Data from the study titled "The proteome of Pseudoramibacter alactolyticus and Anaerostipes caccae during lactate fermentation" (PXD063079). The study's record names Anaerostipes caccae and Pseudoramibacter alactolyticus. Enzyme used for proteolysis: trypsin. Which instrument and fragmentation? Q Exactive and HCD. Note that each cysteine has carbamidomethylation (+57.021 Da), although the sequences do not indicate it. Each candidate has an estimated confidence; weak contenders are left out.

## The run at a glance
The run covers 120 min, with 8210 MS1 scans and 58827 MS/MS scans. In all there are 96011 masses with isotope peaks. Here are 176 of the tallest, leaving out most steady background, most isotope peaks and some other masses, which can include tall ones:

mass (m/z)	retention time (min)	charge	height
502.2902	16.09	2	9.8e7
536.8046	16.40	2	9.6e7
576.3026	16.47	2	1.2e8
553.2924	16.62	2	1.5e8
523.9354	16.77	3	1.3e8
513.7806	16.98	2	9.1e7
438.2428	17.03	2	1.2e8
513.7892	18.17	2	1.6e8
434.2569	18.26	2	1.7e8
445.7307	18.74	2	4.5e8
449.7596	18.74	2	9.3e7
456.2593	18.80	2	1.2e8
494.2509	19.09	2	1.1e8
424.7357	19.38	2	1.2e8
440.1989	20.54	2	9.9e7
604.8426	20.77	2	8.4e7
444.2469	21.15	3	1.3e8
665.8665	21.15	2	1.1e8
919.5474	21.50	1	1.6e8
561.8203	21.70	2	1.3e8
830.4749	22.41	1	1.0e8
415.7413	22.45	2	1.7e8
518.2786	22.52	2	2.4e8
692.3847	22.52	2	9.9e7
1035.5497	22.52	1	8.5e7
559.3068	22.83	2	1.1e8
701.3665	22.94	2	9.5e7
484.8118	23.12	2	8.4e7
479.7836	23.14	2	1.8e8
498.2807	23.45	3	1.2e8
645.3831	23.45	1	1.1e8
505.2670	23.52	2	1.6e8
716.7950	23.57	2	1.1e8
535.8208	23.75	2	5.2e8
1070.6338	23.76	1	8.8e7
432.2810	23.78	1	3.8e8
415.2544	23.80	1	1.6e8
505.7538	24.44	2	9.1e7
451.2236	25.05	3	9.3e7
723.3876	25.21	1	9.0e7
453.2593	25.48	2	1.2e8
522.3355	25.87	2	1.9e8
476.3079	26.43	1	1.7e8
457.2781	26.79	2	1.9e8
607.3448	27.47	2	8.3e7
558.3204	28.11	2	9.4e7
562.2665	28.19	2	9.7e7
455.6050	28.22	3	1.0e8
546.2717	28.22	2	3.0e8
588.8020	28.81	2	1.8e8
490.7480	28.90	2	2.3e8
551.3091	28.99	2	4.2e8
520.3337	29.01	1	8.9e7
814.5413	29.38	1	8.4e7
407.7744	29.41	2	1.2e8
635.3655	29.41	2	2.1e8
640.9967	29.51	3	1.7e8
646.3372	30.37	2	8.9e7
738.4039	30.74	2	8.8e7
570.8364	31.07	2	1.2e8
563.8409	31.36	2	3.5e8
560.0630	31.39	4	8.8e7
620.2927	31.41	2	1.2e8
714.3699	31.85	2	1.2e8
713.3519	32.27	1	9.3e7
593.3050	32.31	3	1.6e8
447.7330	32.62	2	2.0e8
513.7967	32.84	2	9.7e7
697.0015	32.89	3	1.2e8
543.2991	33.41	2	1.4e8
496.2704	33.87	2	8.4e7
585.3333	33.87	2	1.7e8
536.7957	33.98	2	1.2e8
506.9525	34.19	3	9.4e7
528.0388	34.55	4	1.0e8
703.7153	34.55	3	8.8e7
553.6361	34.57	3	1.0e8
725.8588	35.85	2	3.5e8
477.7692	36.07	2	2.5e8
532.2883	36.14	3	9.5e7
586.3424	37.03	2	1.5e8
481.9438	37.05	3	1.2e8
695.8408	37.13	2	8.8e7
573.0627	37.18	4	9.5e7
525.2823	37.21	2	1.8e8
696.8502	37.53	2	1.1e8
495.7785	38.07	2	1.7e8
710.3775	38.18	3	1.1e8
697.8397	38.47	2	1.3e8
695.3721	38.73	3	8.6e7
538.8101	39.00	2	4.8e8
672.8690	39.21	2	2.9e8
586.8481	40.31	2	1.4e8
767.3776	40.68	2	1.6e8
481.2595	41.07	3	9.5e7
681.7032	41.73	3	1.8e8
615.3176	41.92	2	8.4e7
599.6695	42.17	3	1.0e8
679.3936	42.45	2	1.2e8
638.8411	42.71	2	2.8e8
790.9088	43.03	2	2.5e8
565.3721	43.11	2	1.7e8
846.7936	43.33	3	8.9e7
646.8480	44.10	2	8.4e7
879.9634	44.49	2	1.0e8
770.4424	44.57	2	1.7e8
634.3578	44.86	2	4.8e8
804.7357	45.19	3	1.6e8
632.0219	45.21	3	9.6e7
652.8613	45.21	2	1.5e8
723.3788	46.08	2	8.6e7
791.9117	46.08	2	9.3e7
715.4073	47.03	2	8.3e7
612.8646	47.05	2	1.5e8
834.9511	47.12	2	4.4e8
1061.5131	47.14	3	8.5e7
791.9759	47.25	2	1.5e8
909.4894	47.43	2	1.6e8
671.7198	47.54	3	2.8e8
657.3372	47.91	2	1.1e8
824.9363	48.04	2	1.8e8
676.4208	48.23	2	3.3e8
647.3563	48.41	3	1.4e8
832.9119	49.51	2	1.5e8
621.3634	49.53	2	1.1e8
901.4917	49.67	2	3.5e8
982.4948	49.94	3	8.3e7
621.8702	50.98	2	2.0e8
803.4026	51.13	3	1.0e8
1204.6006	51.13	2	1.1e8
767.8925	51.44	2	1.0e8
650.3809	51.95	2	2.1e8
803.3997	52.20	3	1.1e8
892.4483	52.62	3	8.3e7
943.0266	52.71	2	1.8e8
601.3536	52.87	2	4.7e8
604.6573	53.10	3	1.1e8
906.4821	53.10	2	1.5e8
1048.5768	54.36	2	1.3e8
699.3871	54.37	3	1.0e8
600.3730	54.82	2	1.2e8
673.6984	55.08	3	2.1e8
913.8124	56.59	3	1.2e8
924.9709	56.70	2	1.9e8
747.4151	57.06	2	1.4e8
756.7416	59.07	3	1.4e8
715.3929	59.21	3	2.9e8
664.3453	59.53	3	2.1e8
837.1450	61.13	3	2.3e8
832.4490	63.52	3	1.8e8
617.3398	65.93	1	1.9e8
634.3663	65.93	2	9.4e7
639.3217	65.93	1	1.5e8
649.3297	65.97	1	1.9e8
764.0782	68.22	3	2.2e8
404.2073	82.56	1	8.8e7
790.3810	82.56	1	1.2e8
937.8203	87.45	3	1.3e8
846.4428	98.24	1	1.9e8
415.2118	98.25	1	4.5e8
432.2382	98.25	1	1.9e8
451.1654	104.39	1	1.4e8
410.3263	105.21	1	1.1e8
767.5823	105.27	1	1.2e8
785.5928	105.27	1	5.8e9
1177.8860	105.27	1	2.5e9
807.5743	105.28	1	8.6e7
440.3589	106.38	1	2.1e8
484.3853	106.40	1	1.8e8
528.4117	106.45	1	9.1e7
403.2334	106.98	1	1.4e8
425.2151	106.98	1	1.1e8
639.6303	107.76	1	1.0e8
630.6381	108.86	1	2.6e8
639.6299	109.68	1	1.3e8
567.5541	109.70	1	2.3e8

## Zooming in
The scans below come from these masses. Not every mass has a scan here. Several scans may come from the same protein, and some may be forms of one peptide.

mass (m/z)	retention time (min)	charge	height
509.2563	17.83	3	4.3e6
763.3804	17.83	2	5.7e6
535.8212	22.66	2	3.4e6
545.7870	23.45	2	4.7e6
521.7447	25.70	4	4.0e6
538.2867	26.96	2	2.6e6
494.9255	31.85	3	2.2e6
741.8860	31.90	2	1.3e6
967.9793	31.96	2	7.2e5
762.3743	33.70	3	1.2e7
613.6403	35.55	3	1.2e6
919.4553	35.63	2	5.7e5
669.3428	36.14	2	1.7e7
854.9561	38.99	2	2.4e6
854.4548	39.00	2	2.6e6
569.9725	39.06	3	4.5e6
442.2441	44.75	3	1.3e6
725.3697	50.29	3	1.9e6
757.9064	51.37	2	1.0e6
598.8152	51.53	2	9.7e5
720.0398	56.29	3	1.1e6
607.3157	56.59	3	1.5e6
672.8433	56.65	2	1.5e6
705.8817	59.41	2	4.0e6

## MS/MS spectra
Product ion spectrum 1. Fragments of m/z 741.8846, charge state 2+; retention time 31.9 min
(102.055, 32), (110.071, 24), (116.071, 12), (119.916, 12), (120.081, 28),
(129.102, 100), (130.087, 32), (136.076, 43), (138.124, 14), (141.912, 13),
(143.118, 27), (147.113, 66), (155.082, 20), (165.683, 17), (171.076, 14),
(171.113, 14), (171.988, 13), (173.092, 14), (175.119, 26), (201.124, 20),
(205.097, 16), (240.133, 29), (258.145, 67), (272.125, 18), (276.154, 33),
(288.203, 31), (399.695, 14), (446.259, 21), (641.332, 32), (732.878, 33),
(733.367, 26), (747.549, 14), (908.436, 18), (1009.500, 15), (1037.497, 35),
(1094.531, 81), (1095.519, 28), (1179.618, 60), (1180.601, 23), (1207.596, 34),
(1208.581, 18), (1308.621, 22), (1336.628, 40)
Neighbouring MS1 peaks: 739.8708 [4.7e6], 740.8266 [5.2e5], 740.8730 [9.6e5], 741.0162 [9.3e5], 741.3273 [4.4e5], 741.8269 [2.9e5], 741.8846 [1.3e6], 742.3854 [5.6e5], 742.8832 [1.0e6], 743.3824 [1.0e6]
Peptide candidates:
1. GFIRFETGEGIEK | 99%
What each peak is: 147.113 is y1, 276.154 is y2, 446.259 is y4, 733.367 is y7, 1009.500 is y9, 205.097 is b2, 1037.497 is b9, 1094.531 is b10, 1207.596 is b11, 1336.628 is b12, 129.102 is y1-H2O, 130.087 is y1-NH3, 258.145 is y2-H2O, 1179.618 is a11, 732.878 is precursor-H2O^2, 143.118 is int GI-CO, 171.113 is int GI, 102.055 is imm(E), 120.081 is imm(F)

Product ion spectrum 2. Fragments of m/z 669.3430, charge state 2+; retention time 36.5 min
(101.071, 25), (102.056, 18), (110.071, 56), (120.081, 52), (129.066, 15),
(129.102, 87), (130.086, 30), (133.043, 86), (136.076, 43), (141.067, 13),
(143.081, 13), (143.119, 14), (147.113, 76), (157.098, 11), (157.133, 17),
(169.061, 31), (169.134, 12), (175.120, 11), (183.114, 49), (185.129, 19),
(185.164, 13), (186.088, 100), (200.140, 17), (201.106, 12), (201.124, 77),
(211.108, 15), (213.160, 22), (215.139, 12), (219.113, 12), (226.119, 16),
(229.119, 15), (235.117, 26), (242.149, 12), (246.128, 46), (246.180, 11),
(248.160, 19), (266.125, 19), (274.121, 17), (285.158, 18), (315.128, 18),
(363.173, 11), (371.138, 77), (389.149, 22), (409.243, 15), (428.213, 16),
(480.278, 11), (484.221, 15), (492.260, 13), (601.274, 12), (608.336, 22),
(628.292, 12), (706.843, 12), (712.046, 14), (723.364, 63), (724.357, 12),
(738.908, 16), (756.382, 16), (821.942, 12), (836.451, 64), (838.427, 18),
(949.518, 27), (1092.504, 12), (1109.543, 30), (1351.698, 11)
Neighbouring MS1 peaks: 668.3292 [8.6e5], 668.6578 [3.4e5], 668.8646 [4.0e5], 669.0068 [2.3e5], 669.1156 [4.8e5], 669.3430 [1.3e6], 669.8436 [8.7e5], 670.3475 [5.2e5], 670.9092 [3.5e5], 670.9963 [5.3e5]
Peptide candidates:
1. EVCLLDQAYVK | 99%
What each peak is: 147.113 is y1, 246.180 is y2, 409.243 is y3, 480.278 is y4, 608.336 is y5, 723.364 is y6, 836.451 is y7, 949.518 is y8, 229.119 is b2, 389.149 is b3, 1092.504 is b9, 129.102 is y1-H2O, 130.086 is y1-NH3, 211.108 is b2-H2O, 371.138 is b3-H2O, 484.221 is b4-H2O, 102.056 is a1, 201.124 is a2, 315.128 is int DQA, 428.213 is int LDQA, 101.071 is imm(Q), 133.043 is imm(C(cam)), 136.076 is imm(Y)

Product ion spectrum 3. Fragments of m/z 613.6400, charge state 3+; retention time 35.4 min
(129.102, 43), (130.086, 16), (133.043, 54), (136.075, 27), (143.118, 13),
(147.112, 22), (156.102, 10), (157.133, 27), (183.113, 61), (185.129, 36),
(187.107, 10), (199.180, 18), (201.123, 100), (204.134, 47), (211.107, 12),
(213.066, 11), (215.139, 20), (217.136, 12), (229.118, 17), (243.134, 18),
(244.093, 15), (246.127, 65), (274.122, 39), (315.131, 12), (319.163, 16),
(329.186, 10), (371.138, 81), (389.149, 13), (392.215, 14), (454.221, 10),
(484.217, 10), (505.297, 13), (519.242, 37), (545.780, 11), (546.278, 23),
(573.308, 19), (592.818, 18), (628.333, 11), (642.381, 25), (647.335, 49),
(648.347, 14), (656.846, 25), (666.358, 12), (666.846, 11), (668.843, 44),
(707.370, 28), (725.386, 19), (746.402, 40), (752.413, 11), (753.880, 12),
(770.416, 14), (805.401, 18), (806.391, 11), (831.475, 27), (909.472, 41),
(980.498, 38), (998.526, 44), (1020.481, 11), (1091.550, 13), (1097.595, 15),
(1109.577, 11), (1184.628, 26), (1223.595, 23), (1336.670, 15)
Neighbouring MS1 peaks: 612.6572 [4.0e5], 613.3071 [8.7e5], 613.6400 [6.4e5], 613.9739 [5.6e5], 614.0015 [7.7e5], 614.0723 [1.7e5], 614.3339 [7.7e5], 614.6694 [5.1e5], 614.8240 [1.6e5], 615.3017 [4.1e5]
Peptide candidates:
1. EVCLLDQAYVKAEDGK as its M+1 isotope | 99%
What each peak is: 147.112 is y1, 204.134 is y2, 319.163 is y3, 519.242 is y5, 647.335 is y6, 746.402 is y7, 909.472 is y8, 980.498 is y9, 1223.595 is y11, 1336.670 is y12, 668.843 is y12^2, 725.386 is y13^2, 805.401 is y14^2, 229.118 is b2, 389.149 is b3, 129.102 is y1-H2O, 130.086 is y1-NH3, 187.107 is y2-NH3, 1091.550 is y10-NH3, 545.780 is y10-H2O^2, 546.278 is y10-NH3^2, 211.107 is b2-H2O, 371.138 is b3-H2O, 484.217 is b4-H2O, 201.123 is a2, 244.093 is int DQ, 246.127 is int CL-CO, 274.122 is int CL, 315.131 is int DQA, 133.043 is imm(C(cam)), 136.075 is imm(Y)

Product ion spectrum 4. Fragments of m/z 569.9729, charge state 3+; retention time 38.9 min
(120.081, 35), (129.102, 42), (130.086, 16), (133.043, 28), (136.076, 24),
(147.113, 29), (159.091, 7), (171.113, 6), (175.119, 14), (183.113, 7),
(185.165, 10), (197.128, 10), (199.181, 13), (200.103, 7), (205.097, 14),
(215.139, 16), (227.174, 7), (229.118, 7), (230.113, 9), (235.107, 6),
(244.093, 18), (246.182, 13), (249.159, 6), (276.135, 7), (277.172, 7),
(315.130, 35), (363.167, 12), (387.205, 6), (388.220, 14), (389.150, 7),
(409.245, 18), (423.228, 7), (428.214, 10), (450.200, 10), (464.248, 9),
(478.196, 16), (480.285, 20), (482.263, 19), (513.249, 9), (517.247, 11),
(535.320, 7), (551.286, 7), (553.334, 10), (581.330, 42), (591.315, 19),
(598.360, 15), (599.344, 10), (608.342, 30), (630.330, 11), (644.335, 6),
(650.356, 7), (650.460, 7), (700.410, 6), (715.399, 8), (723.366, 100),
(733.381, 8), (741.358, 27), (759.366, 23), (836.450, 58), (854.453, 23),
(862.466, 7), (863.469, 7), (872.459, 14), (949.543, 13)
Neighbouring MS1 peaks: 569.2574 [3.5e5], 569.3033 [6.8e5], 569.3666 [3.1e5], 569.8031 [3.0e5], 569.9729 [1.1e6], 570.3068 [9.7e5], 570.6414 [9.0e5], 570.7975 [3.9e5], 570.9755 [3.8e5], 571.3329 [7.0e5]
Relative to scan 2, this peptide measures about 370.23 Da heavier. The peaks in common include scan 2's y1, y2, y3, y4, y5, y6 and y7. Moved by the same mass: scan 2's b2 to 599.344 (b5 here), b3 to 759.366 (b6 here).
Peptide candidates:
1. ELKEVCLLDQAYVK | 99%
What each peak is: 147.113 is y1, 246.182 is y2, 409.245 is y3, 480.285 is y4, 608.342 is y5, 723.366 is y6, 836.450 is y7, 949.543 is y8, 733.381 is y12^2, 599.344 is b5, 759.366 is b6, 872.459 is b7, 129.102 is y1-H2O, 130.086 is y1-NH3, 591.315 is y5-NH3, 482.263 is b4-H2O, 581.330 is b5-H2O, 741.358 is b6-H2O, 854.453 is b7-H2O, 428.214 is b7-NH3^2, 215.139 is a2, 199.181 is int LL-CO, 200.103 is int QA, 227.174 is int LL, 229.118 is int EV, 235.107 is int AY, 244.093 is int DQ, 315.130 is int DQA, 363.167 is int QAY, 387.205 is int CLL, 389.150 is int EVC, 478.196 is int DQAY, 517.247 is int KEVC, 133.043 is imm(C(cam)), 136.076 is imm(Y)

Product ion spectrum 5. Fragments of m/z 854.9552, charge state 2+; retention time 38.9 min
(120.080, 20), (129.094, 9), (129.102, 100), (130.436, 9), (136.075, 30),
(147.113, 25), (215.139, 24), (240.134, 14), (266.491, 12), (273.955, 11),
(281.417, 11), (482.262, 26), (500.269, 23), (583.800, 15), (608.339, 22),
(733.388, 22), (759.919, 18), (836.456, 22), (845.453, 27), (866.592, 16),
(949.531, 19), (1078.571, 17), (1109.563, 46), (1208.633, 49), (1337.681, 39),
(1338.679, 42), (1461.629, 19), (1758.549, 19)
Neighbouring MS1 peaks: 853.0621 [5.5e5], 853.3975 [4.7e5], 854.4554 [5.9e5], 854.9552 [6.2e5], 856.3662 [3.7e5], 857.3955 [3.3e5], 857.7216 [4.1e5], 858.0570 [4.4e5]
Peptide candidates:
1. ELKEVCLLDQAYVK as its M+1 isotope | 99%
What each peak is: 147.113 is y1, 608.339 is y5, 836.456 is y7, 949.531 is y8, 1109.563 is y9, 1208.633 is y10, 1337.681 is y11, 733.388 is y12^2, 500.269 is b4, 129.102 is y1-H2O, 482.262 is b4-H2O, 215.139 is a2, 845.453 is precursor-H2O^2, 136.075 is imm(Y), 1338.679 is y11 13C

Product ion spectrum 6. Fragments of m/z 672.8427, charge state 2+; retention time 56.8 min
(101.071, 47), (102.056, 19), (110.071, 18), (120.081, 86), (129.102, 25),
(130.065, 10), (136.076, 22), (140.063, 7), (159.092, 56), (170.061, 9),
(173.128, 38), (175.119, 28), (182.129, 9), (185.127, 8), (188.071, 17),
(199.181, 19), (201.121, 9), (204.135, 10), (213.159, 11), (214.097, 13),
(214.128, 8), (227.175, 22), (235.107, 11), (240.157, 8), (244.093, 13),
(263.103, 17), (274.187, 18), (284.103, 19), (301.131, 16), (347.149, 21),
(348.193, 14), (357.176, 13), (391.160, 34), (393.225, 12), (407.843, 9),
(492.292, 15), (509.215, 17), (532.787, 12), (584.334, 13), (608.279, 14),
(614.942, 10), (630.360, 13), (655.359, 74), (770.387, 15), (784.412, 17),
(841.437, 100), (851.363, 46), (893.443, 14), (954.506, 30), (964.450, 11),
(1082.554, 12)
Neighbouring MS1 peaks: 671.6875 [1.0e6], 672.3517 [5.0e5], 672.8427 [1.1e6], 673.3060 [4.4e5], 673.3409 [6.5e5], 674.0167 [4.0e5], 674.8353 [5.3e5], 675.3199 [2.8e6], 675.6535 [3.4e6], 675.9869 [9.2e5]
Peptide candidates:
1. FDQLWYVFAR | 99%
What each peak is: 175.119 is y1, 393.225 is y3, 492.292 is y4, 655.359 is y5, 841.437 is y6, 263.103 is b2, 391.160 is b3, 235.107 is a2, 244.093 is int DQ, 357.176 is int DQL, 101.071 is imm(Q), 120.081 is imm(F), 136.076 is imm(Y), 159.092 is imm(W)

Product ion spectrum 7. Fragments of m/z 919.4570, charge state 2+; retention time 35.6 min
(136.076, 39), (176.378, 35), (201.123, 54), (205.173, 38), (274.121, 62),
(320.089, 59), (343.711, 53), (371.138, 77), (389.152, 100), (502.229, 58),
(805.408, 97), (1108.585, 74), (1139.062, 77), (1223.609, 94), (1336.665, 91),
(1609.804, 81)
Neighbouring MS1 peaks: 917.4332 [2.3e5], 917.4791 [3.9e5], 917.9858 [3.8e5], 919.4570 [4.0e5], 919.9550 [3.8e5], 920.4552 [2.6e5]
Compared with scan 2, this peptide measures about 500.23 Da heavier. The peaks in common include that scan's b3. Shifted by that mass: scan 2's y5 to 1108.585 (y10 here), y6 to 1223.609 (y11 here), y7 to 1336.665 (y12 here).
Peptide candidates:
1. EVCLLDQAYVKAEDGK | 90%
What each peak is: 1108.585 is y10, 1223.609 is y11, 1336.665 is y12, 1609.804 is y14, 805.408 is y14^2, 389.152 is b3, 502.229 is b4, 371.138 is b3-H2O, 201.123 is a2, 136.076 is imm(Y)

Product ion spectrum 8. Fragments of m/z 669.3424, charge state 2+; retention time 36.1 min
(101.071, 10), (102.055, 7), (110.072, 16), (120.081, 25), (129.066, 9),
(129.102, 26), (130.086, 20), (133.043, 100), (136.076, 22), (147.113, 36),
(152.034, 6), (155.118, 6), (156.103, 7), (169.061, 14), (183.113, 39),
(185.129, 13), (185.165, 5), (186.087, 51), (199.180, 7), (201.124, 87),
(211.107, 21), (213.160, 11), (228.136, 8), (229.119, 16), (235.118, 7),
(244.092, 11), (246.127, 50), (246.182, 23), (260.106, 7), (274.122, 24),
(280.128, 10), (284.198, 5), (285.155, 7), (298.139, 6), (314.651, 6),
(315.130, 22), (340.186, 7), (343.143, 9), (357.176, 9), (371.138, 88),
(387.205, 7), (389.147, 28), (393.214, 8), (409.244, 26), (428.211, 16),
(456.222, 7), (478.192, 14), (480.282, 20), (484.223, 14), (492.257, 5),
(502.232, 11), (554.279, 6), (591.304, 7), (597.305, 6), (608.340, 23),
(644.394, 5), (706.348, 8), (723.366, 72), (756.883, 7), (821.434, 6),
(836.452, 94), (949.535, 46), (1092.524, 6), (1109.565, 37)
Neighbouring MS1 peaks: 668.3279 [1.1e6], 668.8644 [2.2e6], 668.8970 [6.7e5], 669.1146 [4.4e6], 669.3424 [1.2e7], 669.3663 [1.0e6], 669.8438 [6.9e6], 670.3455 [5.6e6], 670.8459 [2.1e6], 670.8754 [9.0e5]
Same precursor as scan 2 and at about the same time. Recurring here: that scan's y1, y2, y3, y4, y5, y6, y7 and y8.
Peptide candidates:
1. EVCLLDQAYVK | 99%
What each peak is: 147.113 is y1, 246.182 is y2, 409.244 is y3, 480.282 is y4, 608.340 is y5, 723.366 is y6, 836.452 is y7, 949.535 is y8, 1109.565 is y9, 229.119 is b2, 389.147 is b3, 502.232 is b4, 129.102 is y1-H2O, 130.086 is y1-NH3, 706.348 is y6-NH3, 211.107 is b2-H2O, 371.138 is b3-H2O, 484.223 is b4-H2O, 597.305 is b5-H2O, 102.055 is a1, 201.124 is a2, 244.092 is int DQ, 246.127 is int CL-CO, 260.106 is int VC, 274.122 is int CL, 315.130 is int DQA, 357.176 is int LDQ, 387.205 is int CLL, 428.211 is int LDQA, 478.192 is int DQAY, 101.071 is imm(Q), 133.043 is imm(C(cam)), 136.076 is imm(Y)

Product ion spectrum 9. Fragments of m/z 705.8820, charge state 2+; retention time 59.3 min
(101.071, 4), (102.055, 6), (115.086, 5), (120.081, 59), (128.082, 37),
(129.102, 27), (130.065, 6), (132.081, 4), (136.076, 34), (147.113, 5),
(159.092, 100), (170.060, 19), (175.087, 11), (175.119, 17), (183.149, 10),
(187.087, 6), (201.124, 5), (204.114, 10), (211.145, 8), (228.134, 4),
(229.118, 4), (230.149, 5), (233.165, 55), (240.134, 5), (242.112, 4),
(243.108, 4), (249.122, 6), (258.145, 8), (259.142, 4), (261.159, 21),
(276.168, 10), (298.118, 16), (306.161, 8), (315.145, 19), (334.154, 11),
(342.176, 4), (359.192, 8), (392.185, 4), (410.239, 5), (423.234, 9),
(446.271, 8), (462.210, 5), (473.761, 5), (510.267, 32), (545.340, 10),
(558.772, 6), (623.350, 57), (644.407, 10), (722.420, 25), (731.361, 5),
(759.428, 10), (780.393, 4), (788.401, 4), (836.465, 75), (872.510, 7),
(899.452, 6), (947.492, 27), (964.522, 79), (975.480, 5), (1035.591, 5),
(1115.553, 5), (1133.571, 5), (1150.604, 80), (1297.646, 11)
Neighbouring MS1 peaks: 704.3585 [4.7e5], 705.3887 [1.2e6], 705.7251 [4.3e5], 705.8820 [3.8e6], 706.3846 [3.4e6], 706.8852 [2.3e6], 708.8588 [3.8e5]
Peptide candidates:
1. IFWQNVLSFTR | 99%
What each peak is: 175.119 is y1, 276.168 is y2, 423.234 is y3, 510.267 is y4, 623.350 is y5, 722.420 is y6, 836.465 is y7, 964.522 is y8, 1150.604 is y9, 261.159 is b2, 788.401 is b6, 259.142 is y2-NH3, 947.492 is y8-NH3, 473.761 is y8-H2O^2, 1133.571 is y9-NH3, 233.165 is a2, 201.124 is int LS, 243.108 is int QN, 249.122 is int FT, 306.161 is int FW-CO, 315.145 is int WQ, 334.154 is int FW, 342.176 is int QNV, 101.071 is imm(Q), 120.081 is imm(F), 159.092 is imm(W)

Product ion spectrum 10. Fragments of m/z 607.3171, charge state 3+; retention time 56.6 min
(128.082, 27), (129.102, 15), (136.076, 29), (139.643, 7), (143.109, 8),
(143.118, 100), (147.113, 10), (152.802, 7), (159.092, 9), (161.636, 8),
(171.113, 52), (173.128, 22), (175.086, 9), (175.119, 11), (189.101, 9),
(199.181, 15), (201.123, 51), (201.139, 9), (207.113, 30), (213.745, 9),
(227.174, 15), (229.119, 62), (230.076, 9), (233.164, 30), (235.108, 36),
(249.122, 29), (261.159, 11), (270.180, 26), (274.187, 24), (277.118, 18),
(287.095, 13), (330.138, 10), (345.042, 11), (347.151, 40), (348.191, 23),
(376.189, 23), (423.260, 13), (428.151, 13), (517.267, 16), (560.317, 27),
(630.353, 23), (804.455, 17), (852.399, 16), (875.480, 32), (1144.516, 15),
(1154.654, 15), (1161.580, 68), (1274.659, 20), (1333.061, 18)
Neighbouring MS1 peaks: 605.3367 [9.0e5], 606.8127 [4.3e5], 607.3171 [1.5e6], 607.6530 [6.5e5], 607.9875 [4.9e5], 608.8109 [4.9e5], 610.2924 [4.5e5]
Peptide candidates:
1. GIVEFLGNDAMLHLYK | 99%
What each peak is: 147.113 is y1, 423.260 is y3, 560.317 is y4, 804.455 is y6, 875.480 is y7, 1161.580 is y10, 1274.659 is y11, 171.113 is b2, 270.180 is b3, 129.102 is y1-H2O, 143.118 is a2, 376.189 is int VEF, 136.076 is imm(Y)

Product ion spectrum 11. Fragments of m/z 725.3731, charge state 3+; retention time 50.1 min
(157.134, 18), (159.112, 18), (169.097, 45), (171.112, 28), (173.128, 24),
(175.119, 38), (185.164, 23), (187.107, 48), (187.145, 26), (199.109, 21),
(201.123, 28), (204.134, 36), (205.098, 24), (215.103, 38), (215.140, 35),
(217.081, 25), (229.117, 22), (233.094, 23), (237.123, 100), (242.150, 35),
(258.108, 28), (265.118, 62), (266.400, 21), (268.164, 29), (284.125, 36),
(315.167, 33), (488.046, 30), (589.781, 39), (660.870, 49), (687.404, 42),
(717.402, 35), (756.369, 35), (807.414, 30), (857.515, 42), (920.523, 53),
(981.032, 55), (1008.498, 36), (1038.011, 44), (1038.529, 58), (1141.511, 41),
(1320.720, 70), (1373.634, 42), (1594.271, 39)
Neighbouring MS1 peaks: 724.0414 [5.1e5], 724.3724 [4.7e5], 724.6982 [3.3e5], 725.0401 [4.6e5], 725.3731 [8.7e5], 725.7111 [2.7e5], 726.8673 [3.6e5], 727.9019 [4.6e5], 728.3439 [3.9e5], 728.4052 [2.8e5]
Peptide candidates:
1. VDSFLNHQM[+15.9949]DIGLLQEIGK as its M+1 isotope | 80%
What each peak is: 204.134 is y2, 159.112 is y3^2, 687.404 is y6, 857.515 is y8, 215.103 is b2, 1373.634 is b12, 284.125 is b3-H2O, 187.107 is a2

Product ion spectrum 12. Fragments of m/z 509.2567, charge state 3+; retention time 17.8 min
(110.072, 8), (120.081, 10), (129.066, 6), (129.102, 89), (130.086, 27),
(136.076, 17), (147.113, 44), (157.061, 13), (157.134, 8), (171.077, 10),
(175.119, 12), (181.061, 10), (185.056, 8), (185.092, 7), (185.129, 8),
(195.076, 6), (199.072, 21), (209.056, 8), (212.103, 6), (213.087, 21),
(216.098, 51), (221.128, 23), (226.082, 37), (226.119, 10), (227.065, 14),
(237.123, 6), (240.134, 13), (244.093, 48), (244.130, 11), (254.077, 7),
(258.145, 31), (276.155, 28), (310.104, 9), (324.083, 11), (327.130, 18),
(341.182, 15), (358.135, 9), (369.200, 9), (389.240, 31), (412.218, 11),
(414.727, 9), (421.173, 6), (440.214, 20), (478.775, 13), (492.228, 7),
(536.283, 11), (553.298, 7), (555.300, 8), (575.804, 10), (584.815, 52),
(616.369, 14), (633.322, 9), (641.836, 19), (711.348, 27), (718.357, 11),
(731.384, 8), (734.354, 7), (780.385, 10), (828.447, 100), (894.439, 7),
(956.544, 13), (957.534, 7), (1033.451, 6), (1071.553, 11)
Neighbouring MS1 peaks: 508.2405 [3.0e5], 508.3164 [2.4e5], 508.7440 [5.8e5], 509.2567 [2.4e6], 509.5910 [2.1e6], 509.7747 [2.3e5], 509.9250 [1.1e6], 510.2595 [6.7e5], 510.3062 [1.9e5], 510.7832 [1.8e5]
Peptide candidates:
1. NENPDKPDNIIEK | 99%
What each peak is: 147.113 is y1, 276.155 is y2, 389.240 is y3, 616.369 is y5, 828.447 is y7, 414.727 is y7^2, 956.544 is y8, 478.775 is y8^2, 536.283 is y9^2, 584.815 is y10^2, 641.836 is y11^2, 244.093 is b2, 358.135 is b3, 129.102 is y1-H2O, 130.086 is y1-NH3, 258.145 is y2-H2O, 575.804 is y10-H2O^2, 633.322 is y11-NH3^2, 226.082 is b2-H2O, 227.065 is b2-NH3, 216.098 is a2, 185.092 is int PD-CO, 212.103 is int NP, 213.087 is int PD, 244.130 is int DK, 327.130 is int NPD, 341.182 is int PDK, 440.214 is int PDNI, 553.298 is int PDNII

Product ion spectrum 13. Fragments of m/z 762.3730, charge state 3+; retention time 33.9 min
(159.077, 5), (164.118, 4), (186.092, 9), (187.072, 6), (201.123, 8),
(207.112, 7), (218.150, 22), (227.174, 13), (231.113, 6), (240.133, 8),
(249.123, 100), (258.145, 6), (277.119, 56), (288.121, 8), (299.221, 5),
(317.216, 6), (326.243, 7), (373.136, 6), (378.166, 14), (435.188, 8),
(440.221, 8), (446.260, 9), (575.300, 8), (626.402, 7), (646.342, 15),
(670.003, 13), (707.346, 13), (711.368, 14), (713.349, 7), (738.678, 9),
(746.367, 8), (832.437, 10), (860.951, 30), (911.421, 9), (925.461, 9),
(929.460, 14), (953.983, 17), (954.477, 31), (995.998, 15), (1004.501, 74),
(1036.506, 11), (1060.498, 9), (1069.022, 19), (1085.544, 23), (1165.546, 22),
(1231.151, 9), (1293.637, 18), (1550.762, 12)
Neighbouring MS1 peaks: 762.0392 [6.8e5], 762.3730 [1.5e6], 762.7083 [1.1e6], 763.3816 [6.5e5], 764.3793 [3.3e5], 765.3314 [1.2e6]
Peptide candidates:
1. FETGEGIEKKEENFAEEVAK as its M+1 isotope | 99%
What each peak is: 218.150 is y2, 317.216 is y3, 446.260 is y4, 575.300 is y5, 646.342 is y6, 1036.506 is y9, 1165.546 is y10, 1293.637 is y11, 711.368 is y12^2, 1550.762 is y13, 832.437 is y14^2, 860.951 is y15^2, 925.461 is y16^2, 953.983 is y17^2, 1004.501 is y18^2, 670.003 is y18^3, 1069.022 is y19^2, 277.119 is b2, 378.166 is b3, 435.188 is b4, 201.123 is y2-NH3, 995.998 is y18-NH3^2, 911.421 is b16-NH3^2, 1060.498 is b19-H2O^2, 249.123 is a2, 159.077 is int TG, 187.072 is int GE, 240.133 is int EK-H2O, 258.145 is int EK, 288.121 is int ETG, 373.136 is int EEN, 954.477 is y17^2 13C

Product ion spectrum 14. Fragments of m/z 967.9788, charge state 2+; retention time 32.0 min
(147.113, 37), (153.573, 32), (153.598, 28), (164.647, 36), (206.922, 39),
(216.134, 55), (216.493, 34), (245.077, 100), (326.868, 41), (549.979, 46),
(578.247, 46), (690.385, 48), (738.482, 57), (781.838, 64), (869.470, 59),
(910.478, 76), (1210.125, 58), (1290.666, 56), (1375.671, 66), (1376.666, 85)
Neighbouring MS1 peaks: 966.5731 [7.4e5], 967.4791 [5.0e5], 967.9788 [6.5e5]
Peptide candidates:
1. DEVSKDYIDHETEILK as its M+1 isotope | 85%
What each peak is: 147.113 is y1, 869.470 is y7, 1375.671 is y11, 245.077 is b2, 1376.666 is y11 13C

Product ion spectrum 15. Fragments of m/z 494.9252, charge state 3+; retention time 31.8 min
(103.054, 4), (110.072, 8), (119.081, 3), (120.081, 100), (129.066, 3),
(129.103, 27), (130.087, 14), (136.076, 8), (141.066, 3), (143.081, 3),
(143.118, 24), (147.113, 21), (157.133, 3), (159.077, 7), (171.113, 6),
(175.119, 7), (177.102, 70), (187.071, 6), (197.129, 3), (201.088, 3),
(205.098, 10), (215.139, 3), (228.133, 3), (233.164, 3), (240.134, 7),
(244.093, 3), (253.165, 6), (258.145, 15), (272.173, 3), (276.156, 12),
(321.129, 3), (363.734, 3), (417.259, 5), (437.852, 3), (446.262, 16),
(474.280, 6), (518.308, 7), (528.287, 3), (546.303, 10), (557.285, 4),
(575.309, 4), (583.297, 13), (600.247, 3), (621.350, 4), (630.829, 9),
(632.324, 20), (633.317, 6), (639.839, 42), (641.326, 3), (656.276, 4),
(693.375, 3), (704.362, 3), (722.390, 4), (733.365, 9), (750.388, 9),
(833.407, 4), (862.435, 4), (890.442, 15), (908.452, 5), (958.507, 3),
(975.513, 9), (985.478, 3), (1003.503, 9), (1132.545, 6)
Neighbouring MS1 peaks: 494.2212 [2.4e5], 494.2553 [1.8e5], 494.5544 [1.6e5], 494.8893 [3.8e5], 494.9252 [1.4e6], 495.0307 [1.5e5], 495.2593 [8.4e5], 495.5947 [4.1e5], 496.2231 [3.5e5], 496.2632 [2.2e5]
The same neutral mass as scan 1, in a different charge state and at about the same time. Recurring here: that scan's b2, y1, y2, y4 and y7.
Peptide candidates:
1. GFIRFETGEGIEK | 99%
What each peak is: 147.113 is y1, 276.156 is y2, 446.262 is y4, 575.309 is y5, 632.324 is y6, 733.365 is y7, 583.297 is y10^2, 639.839 is y11^2, 205.098 is b2, 474.280 is b4, 621.350 is b5, 750.388 is b6, 908.452 is b8, 129.103 is y1-H2O, 130.087 is y1-NH3, 258.145 is y2-H2O, 557.285 is y5-H2O, 630.829 is y11-H2O^2, 704.362 is y12-H2O^2, 890.442 is b8-H2O, 177.102 is a2, 141.066 is int TG-H2O, 143.118 is int GI-CO, 159.077 is int TG, 171.113 is int GI, 187.071 is int GE, 244.093 is int GEG, 417.259 is int FIR, 546.303 is int IRFE, 120.081 is imm(F)

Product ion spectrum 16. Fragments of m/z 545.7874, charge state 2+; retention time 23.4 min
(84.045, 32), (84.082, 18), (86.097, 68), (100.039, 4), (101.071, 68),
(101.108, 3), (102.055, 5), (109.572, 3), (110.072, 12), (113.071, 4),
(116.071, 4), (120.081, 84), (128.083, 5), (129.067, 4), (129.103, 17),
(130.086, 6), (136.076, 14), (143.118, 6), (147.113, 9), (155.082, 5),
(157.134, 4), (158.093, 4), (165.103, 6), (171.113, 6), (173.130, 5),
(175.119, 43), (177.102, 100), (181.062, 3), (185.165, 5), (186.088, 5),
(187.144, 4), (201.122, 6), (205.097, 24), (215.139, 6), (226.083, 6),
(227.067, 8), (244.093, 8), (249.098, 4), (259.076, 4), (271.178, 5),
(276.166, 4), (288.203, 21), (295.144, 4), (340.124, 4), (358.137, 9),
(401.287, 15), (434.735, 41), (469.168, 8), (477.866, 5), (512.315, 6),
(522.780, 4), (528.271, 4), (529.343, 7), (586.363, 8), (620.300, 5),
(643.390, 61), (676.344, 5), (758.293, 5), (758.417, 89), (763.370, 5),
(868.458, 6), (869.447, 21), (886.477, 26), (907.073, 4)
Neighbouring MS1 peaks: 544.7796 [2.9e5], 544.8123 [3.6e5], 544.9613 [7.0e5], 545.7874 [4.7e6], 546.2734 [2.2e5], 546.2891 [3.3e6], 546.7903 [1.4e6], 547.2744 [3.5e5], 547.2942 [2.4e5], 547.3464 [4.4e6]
Peptide candidates:
1. GFQDGGQIIR | 99%
What each peak is: 175.119 is y1, 288.203 is y2, 401.287 is y3, 529.343 is y4, 586.363 is y5, 643.390 is y6, 758.417 is y7, 886.477 is y8, 205.097 is b2, 158.093 is y1-NH3, 271.178 is y2-NH3, 512.315 is y4-NH3, 868.458 is y8-H2O, 869.447 is y8-NH3, 434.735 is y8-H2O^2, 177.102 is a2, 186.088 is int GQ, 244.093 is int QD, 358.137 is int QDGG, 84.045 is imm(Q-NH3), 86.097 is imm(L/I), 101.071 is imm(Q), 120.081 is imm(F)

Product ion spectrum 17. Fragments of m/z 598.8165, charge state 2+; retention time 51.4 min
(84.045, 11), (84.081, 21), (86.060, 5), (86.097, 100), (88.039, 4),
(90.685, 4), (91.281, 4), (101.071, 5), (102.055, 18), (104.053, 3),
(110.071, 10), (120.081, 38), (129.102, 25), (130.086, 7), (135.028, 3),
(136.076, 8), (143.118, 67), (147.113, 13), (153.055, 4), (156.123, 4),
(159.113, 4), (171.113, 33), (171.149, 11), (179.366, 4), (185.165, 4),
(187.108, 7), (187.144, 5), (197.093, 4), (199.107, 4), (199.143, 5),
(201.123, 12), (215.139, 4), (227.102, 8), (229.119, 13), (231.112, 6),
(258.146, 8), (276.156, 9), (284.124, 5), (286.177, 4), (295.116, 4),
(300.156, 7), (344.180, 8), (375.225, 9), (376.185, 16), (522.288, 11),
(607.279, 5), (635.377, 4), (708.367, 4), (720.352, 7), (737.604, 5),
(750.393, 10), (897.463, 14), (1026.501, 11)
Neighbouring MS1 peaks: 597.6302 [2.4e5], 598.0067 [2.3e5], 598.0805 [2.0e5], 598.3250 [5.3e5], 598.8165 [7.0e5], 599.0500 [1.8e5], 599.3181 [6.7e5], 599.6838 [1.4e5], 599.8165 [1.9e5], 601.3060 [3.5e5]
Peptide candidates:
1. GLEFDIFVEK | 99%
What each peak is: 147.113 is y1, 276.156 is y2, 375.225 is y3, 522.288 is y4, 635.377 is y5, 750.393 is y6, 897.463 is y7, 1026.501 is y8, 171.113 is b2, 300.156 is b3, 129.102 is y1-H2O, 130.086 is y1-NH3, 258.146 is y2-H2O, 143.118 is a2, 201.123 is int DI-CO, 229.119 is int DI, 376.185 is int FDI, 84.045 is imm(E-H2O), 84.081 is imm(K-NH3), 86.097 is imm(L/I), 88.039 is imm(D), 102.055 is imm(E), 120.081 is imm(F)

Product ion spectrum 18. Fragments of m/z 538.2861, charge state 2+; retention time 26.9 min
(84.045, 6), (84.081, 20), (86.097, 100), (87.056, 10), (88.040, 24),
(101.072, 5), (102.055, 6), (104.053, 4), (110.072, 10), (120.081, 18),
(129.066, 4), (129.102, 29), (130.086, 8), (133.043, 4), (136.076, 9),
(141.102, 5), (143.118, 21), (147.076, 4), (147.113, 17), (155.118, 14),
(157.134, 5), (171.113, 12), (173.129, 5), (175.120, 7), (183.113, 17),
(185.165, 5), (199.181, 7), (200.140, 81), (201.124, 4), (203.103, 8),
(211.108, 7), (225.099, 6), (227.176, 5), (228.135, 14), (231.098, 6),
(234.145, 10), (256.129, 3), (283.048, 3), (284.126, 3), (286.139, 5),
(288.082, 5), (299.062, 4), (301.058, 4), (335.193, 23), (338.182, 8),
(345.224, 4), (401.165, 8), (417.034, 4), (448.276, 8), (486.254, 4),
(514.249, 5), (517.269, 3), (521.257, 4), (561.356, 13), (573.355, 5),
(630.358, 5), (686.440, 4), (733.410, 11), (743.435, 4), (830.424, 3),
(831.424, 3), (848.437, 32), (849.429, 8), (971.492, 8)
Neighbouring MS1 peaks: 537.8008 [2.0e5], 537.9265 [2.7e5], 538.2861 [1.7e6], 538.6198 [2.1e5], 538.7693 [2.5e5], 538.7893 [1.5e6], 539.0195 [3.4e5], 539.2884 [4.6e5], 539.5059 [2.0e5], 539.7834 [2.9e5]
Peptide candidates:
1. NLDGDLLTSK | 99%
What each peak is: 147.113 is y1, 234.145 is y2, 335.193 is y3, 448.276 is y4, 561.356 is y5, 733.410 is y7, 848.437 is y8, 228.135 is b2, 129.102 is y1-H2O, 130.086 is y1-NH3, 830.424 is y8-H2O, 211.108 is b2-NH3, 87.056 is a1, 200.140 is a2, 199.181 is int LL-CO, 227.176 is int LL, 286.139 is int LDG, 288.082 is int DGD, 401.165 is int LDGD, 84.081 is imm(K-NH3), 86.097 is imm(L/I), 88.040 is imm(D), 831.424 is y8-H2O 13C

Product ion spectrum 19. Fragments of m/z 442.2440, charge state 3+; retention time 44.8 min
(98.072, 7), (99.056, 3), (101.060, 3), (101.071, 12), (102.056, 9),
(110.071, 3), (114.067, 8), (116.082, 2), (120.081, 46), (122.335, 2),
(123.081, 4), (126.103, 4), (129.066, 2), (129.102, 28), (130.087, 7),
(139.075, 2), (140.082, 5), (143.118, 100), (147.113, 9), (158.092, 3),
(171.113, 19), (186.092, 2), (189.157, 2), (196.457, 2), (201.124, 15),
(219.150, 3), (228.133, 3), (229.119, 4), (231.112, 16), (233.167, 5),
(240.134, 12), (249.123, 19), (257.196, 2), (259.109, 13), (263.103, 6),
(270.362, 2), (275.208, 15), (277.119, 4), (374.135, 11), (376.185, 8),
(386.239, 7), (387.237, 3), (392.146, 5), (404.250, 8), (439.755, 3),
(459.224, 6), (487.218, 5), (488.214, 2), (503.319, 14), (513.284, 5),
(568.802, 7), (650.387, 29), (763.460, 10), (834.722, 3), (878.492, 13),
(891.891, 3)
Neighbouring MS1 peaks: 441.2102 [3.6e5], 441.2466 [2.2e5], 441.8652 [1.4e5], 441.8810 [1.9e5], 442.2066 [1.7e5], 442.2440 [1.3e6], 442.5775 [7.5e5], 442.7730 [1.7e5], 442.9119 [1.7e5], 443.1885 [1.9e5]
Against scan 17, this peptide measures about 128.09 Da heavier. The peaks in common include that scan's b2 and y1. Shifted by that mass: that scan's y2 to 404.250 (y3 here), y3 to 503.319 (y4 here), y4 to 650.387 (y5 here), y6 to 878.492 (y7 here).
Peptide candidates:
1. GLEFDIFVEKK | 99%
What each peak is: 147.113 is y1, 275.208 is y2, 404.250 is y3, 503.319 is y4, 650.387 is y5, 878.492 is y7, 439.755 is y7^2, 513.284 is y8^2, 171.113 is b2, 129.102 is y1-H2O, 130.087 is y1-NH3, 257.196 is y2-H2O, 386.239 is y3-H2O, 568.802 is y9-H2O^2, 143.118 is a2, 201.124 is int DI-CO, 229.119 is int DI, 249.123 is int EF-CO, 259.109 is int EF-H2O, 263.103 is int FD, 277.119 is int EF, 374.135 is int EFD-H2O, 376.185 is int FDI, 392.146 is int EFD, 102.056 is imm(E), 120.081 is imm(F)

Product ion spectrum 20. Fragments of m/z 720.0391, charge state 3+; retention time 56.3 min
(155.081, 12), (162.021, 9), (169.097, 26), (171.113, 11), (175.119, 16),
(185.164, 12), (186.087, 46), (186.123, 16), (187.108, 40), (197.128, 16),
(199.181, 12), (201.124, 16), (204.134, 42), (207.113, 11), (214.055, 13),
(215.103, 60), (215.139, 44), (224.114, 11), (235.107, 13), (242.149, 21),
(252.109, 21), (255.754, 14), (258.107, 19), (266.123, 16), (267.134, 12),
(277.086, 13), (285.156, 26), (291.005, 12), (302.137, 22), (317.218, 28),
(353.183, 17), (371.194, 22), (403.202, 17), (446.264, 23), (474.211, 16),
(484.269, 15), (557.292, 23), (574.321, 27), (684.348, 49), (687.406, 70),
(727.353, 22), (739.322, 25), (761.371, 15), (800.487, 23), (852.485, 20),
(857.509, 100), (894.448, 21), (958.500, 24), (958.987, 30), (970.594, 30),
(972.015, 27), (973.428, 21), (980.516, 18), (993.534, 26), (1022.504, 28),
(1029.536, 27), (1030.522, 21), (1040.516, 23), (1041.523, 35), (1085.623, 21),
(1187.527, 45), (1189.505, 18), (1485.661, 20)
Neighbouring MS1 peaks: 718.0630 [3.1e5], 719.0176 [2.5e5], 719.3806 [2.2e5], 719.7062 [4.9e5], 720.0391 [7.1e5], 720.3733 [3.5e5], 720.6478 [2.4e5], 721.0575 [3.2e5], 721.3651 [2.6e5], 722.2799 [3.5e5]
Peptide candidates:
1. VDSFLNHQMDIGLLQEIGK as its M+1 isotope | 99%
What each peak is: 204.134 is y2, 317.218 is y3, 446.264 is y4, 574.321 is y5, 687.406 is y6, 800.487 is y7, 857.509 is y8, 970.594 is y9, 1085.623 is y10, 972.015 is y17^2, 1029.536 is y18^2, 215.103 is b2, 302.137 is b3, 1187.527 is b10, 186.123 is y2-H2O, 557.292 is y5-NH3, 727.353 is b13-NH3^2, 187.108 is a2, 171.113 is int IG, 207.113 is int SF-CO, 224.114 is int NH-CO, 235.107 is int SF, 242.149 is int LQ, 252.109 is int NH, 258.107 is int QE, 266.123 is int HQ, 353.183 is int LQE-H2O, 371.194 is int LQE

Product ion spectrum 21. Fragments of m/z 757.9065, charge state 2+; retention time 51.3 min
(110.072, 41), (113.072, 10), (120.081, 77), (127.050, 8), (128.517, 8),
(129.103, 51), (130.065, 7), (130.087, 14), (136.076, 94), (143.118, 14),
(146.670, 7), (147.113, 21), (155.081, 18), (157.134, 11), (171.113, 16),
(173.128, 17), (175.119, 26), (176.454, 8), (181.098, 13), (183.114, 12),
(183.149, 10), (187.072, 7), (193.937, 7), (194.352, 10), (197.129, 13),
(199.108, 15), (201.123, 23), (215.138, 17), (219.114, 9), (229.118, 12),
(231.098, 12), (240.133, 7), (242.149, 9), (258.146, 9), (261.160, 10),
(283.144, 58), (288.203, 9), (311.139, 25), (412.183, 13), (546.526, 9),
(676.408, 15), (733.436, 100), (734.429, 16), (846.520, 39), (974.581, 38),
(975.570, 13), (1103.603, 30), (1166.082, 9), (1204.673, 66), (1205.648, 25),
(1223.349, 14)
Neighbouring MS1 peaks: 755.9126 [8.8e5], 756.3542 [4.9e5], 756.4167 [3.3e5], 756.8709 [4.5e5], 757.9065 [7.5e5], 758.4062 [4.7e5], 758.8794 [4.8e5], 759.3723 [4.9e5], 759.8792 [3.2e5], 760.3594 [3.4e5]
Peptide candidates:
1. FYTEQLGFQILR | 99%
What each peak is: 175.119 is y1, 288.203 is y2, 676.408 is y5, 733.436 is y6, 846.520 is y7, 974.581 is y8, 1103.603 is y9, 1204.673 is y10, 311.139 is b2, 412.183 is b3, 283.144 is a2, 143.118 is int LG-CO, 171.113 is int LG, 231.098 is int TE, 242.149 is int QL, 120.081 is imm(F), 136.076 is imm(Y)

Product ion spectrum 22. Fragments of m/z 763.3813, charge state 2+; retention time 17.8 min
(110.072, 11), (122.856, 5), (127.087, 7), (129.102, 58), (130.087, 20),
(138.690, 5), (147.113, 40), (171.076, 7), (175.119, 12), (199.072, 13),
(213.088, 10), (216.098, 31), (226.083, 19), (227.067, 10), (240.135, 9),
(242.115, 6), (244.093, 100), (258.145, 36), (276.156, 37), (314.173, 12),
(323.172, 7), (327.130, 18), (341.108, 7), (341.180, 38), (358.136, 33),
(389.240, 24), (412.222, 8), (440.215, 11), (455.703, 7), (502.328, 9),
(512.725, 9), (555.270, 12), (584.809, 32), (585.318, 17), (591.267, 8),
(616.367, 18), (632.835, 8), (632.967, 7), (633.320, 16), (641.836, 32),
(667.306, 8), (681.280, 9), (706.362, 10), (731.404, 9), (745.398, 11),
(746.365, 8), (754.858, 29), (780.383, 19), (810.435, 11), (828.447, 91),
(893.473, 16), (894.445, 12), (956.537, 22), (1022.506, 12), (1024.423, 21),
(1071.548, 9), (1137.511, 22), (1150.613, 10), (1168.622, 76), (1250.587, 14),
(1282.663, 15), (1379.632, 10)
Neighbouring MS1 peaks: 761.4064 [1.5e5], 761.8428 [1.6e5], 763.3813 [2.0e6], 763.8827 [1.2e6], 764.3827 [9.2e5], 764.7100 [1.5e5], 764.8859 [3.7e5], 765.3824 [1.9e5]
Same neutral mass as scan 12, at another charge and at about the same time. Recurring here: scan 12's y1, y2, y3, y5, y7, y8, y10^2 and y11^2.
Peptide candidates:
1. NENPDKPDNIIEK | 99%
What each peak is: 147.113 is y1, 276.156 is y2, 389.240 is y3, 502.328 is y4, 616.367 is y5, 731.404 is y6, 828.447 is y7, 956.537 is y8, 1071.548 is y9, 1168.622 is y10, 584.809 is y10^2, 1282.663 is y11, 641.836 is y11^2, 706.362 is y12^2, 244.093 is b2, 358.136 is b3, 455.703 is b8^2, 1024.423 is b9, 512.725 is b9^2, 1137.511 is b10, 1250.587 is b11, 1379.632 is b12, 129.102 is y1-H2O, 130.087 is y1-NH3, 258.145 is y2-H2O, 810.435 is y7-H2O, 1150.613 is y10-H2O, 632.835 is y11-H2O^2, 633.320 is y11-NH3^2, 226.083 is b2-H2O, 227.067 is b2-NH3, 341.108 is b3-NH3, 681.280 is b6-NH3, 216.098 is a2, 754.858 is precursor-NH3^2, 213.088 is int PD, 327.130 is int NPD, 341.180 is int PDK, 440.215 is int PDNI, 667.306 is int PDKPDN

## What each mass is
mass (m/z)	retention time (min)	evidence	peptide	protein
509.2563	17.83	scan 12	NENPDKPDNIIEK	tsf
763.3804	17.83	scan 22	NENPDKPDNIIEK	tsf
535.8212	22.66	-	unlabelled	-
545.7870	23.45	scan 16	GFQDGGQIIR	xpt
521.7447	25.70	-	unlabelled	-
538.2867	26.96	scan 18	NLDGDLLTSK	xpt
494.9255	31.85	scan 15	GFIRFETGEGIEK	tsf
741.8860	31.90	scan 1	GFIRFETGEGIEK	tsf
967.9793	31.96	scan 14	DEVSKDYIDHETEILK as its M+1 isotope	tsf
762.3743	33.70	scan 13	FETGEGIEKKEENFAEEVAK as its M+1 isotope	tsf
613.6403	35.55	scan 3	EVCLLDQAYVKAEDGK as its M+1 isotope	tsf
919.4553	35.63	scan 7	EVCLLDQAYVKAEDGK	tsf
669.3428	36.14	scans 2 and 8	EVCLLDQAYVK	tsf
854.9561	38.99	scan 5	ELKEVCLLDQAYVK as its M+1 isotope	tsf
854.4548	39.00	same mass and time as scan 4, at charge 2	ELKEVCLLDQAYVK	tsf
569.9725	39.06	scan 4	ELKEVCLLDQAYVK	tsf
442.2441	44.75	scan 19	GLEFDIFVEKK	xpt
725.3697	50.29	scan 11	VDSFLNHQM[+15.9949]DIGLLQEIGK as its M+1 isotope (uncertain)	xpt, if the peptide is right
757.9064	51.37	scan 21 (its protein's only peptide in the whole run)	FYTEQLGFQILR	Glyoxalase family protein (B0MDW1) (rests on one peptide)
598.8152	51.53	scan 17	GLEFDIFVEK	xpt
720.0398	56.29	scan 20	VDSFLNHQMDIGLLQEIGK as its M+1 isotope	xpt
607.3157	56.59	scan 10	GIVEFLGNDAMLHLYK	Transcriptional regulator, GntR family (B0MFV5)
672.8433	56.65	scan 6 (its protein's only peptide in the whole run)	FDQLWYVFAR	coaE (rests on one peptide)
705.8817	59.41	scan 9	IFWQNVLSFTR	Transcriptional regulator, GntR family (B0MFV5)

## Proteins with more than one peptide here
- Scans 1, 2, 3, 4, 5, 7, 8, 12, 13, 14, 15 and 22: 7 peptides of Elongation factor Ts (tsf, B0MDL8, Anaerostipes caccae). These scans cover residues 202-217, 222-234, 243-261 and 283-306 of its 310 residues.
- Scans 9 and 10: 2 peptides of Transcriptional regulator, GntR family (ANACAC_02205, B0MFV5, Anaerostipes caccae). These scans cover residues 141-156 and 162-172 of its 224 residues.
- Scans 16, 17, 18, 19 and 20: 5 peptides of Xanthine phosphoribosyltransferase (xpt, B0MFA6, Anaerostipes caccae). These scans cover residues 54-72, 118-127, 134-144 and 189-198 of its 223 residues. Scan 11 may belong here too.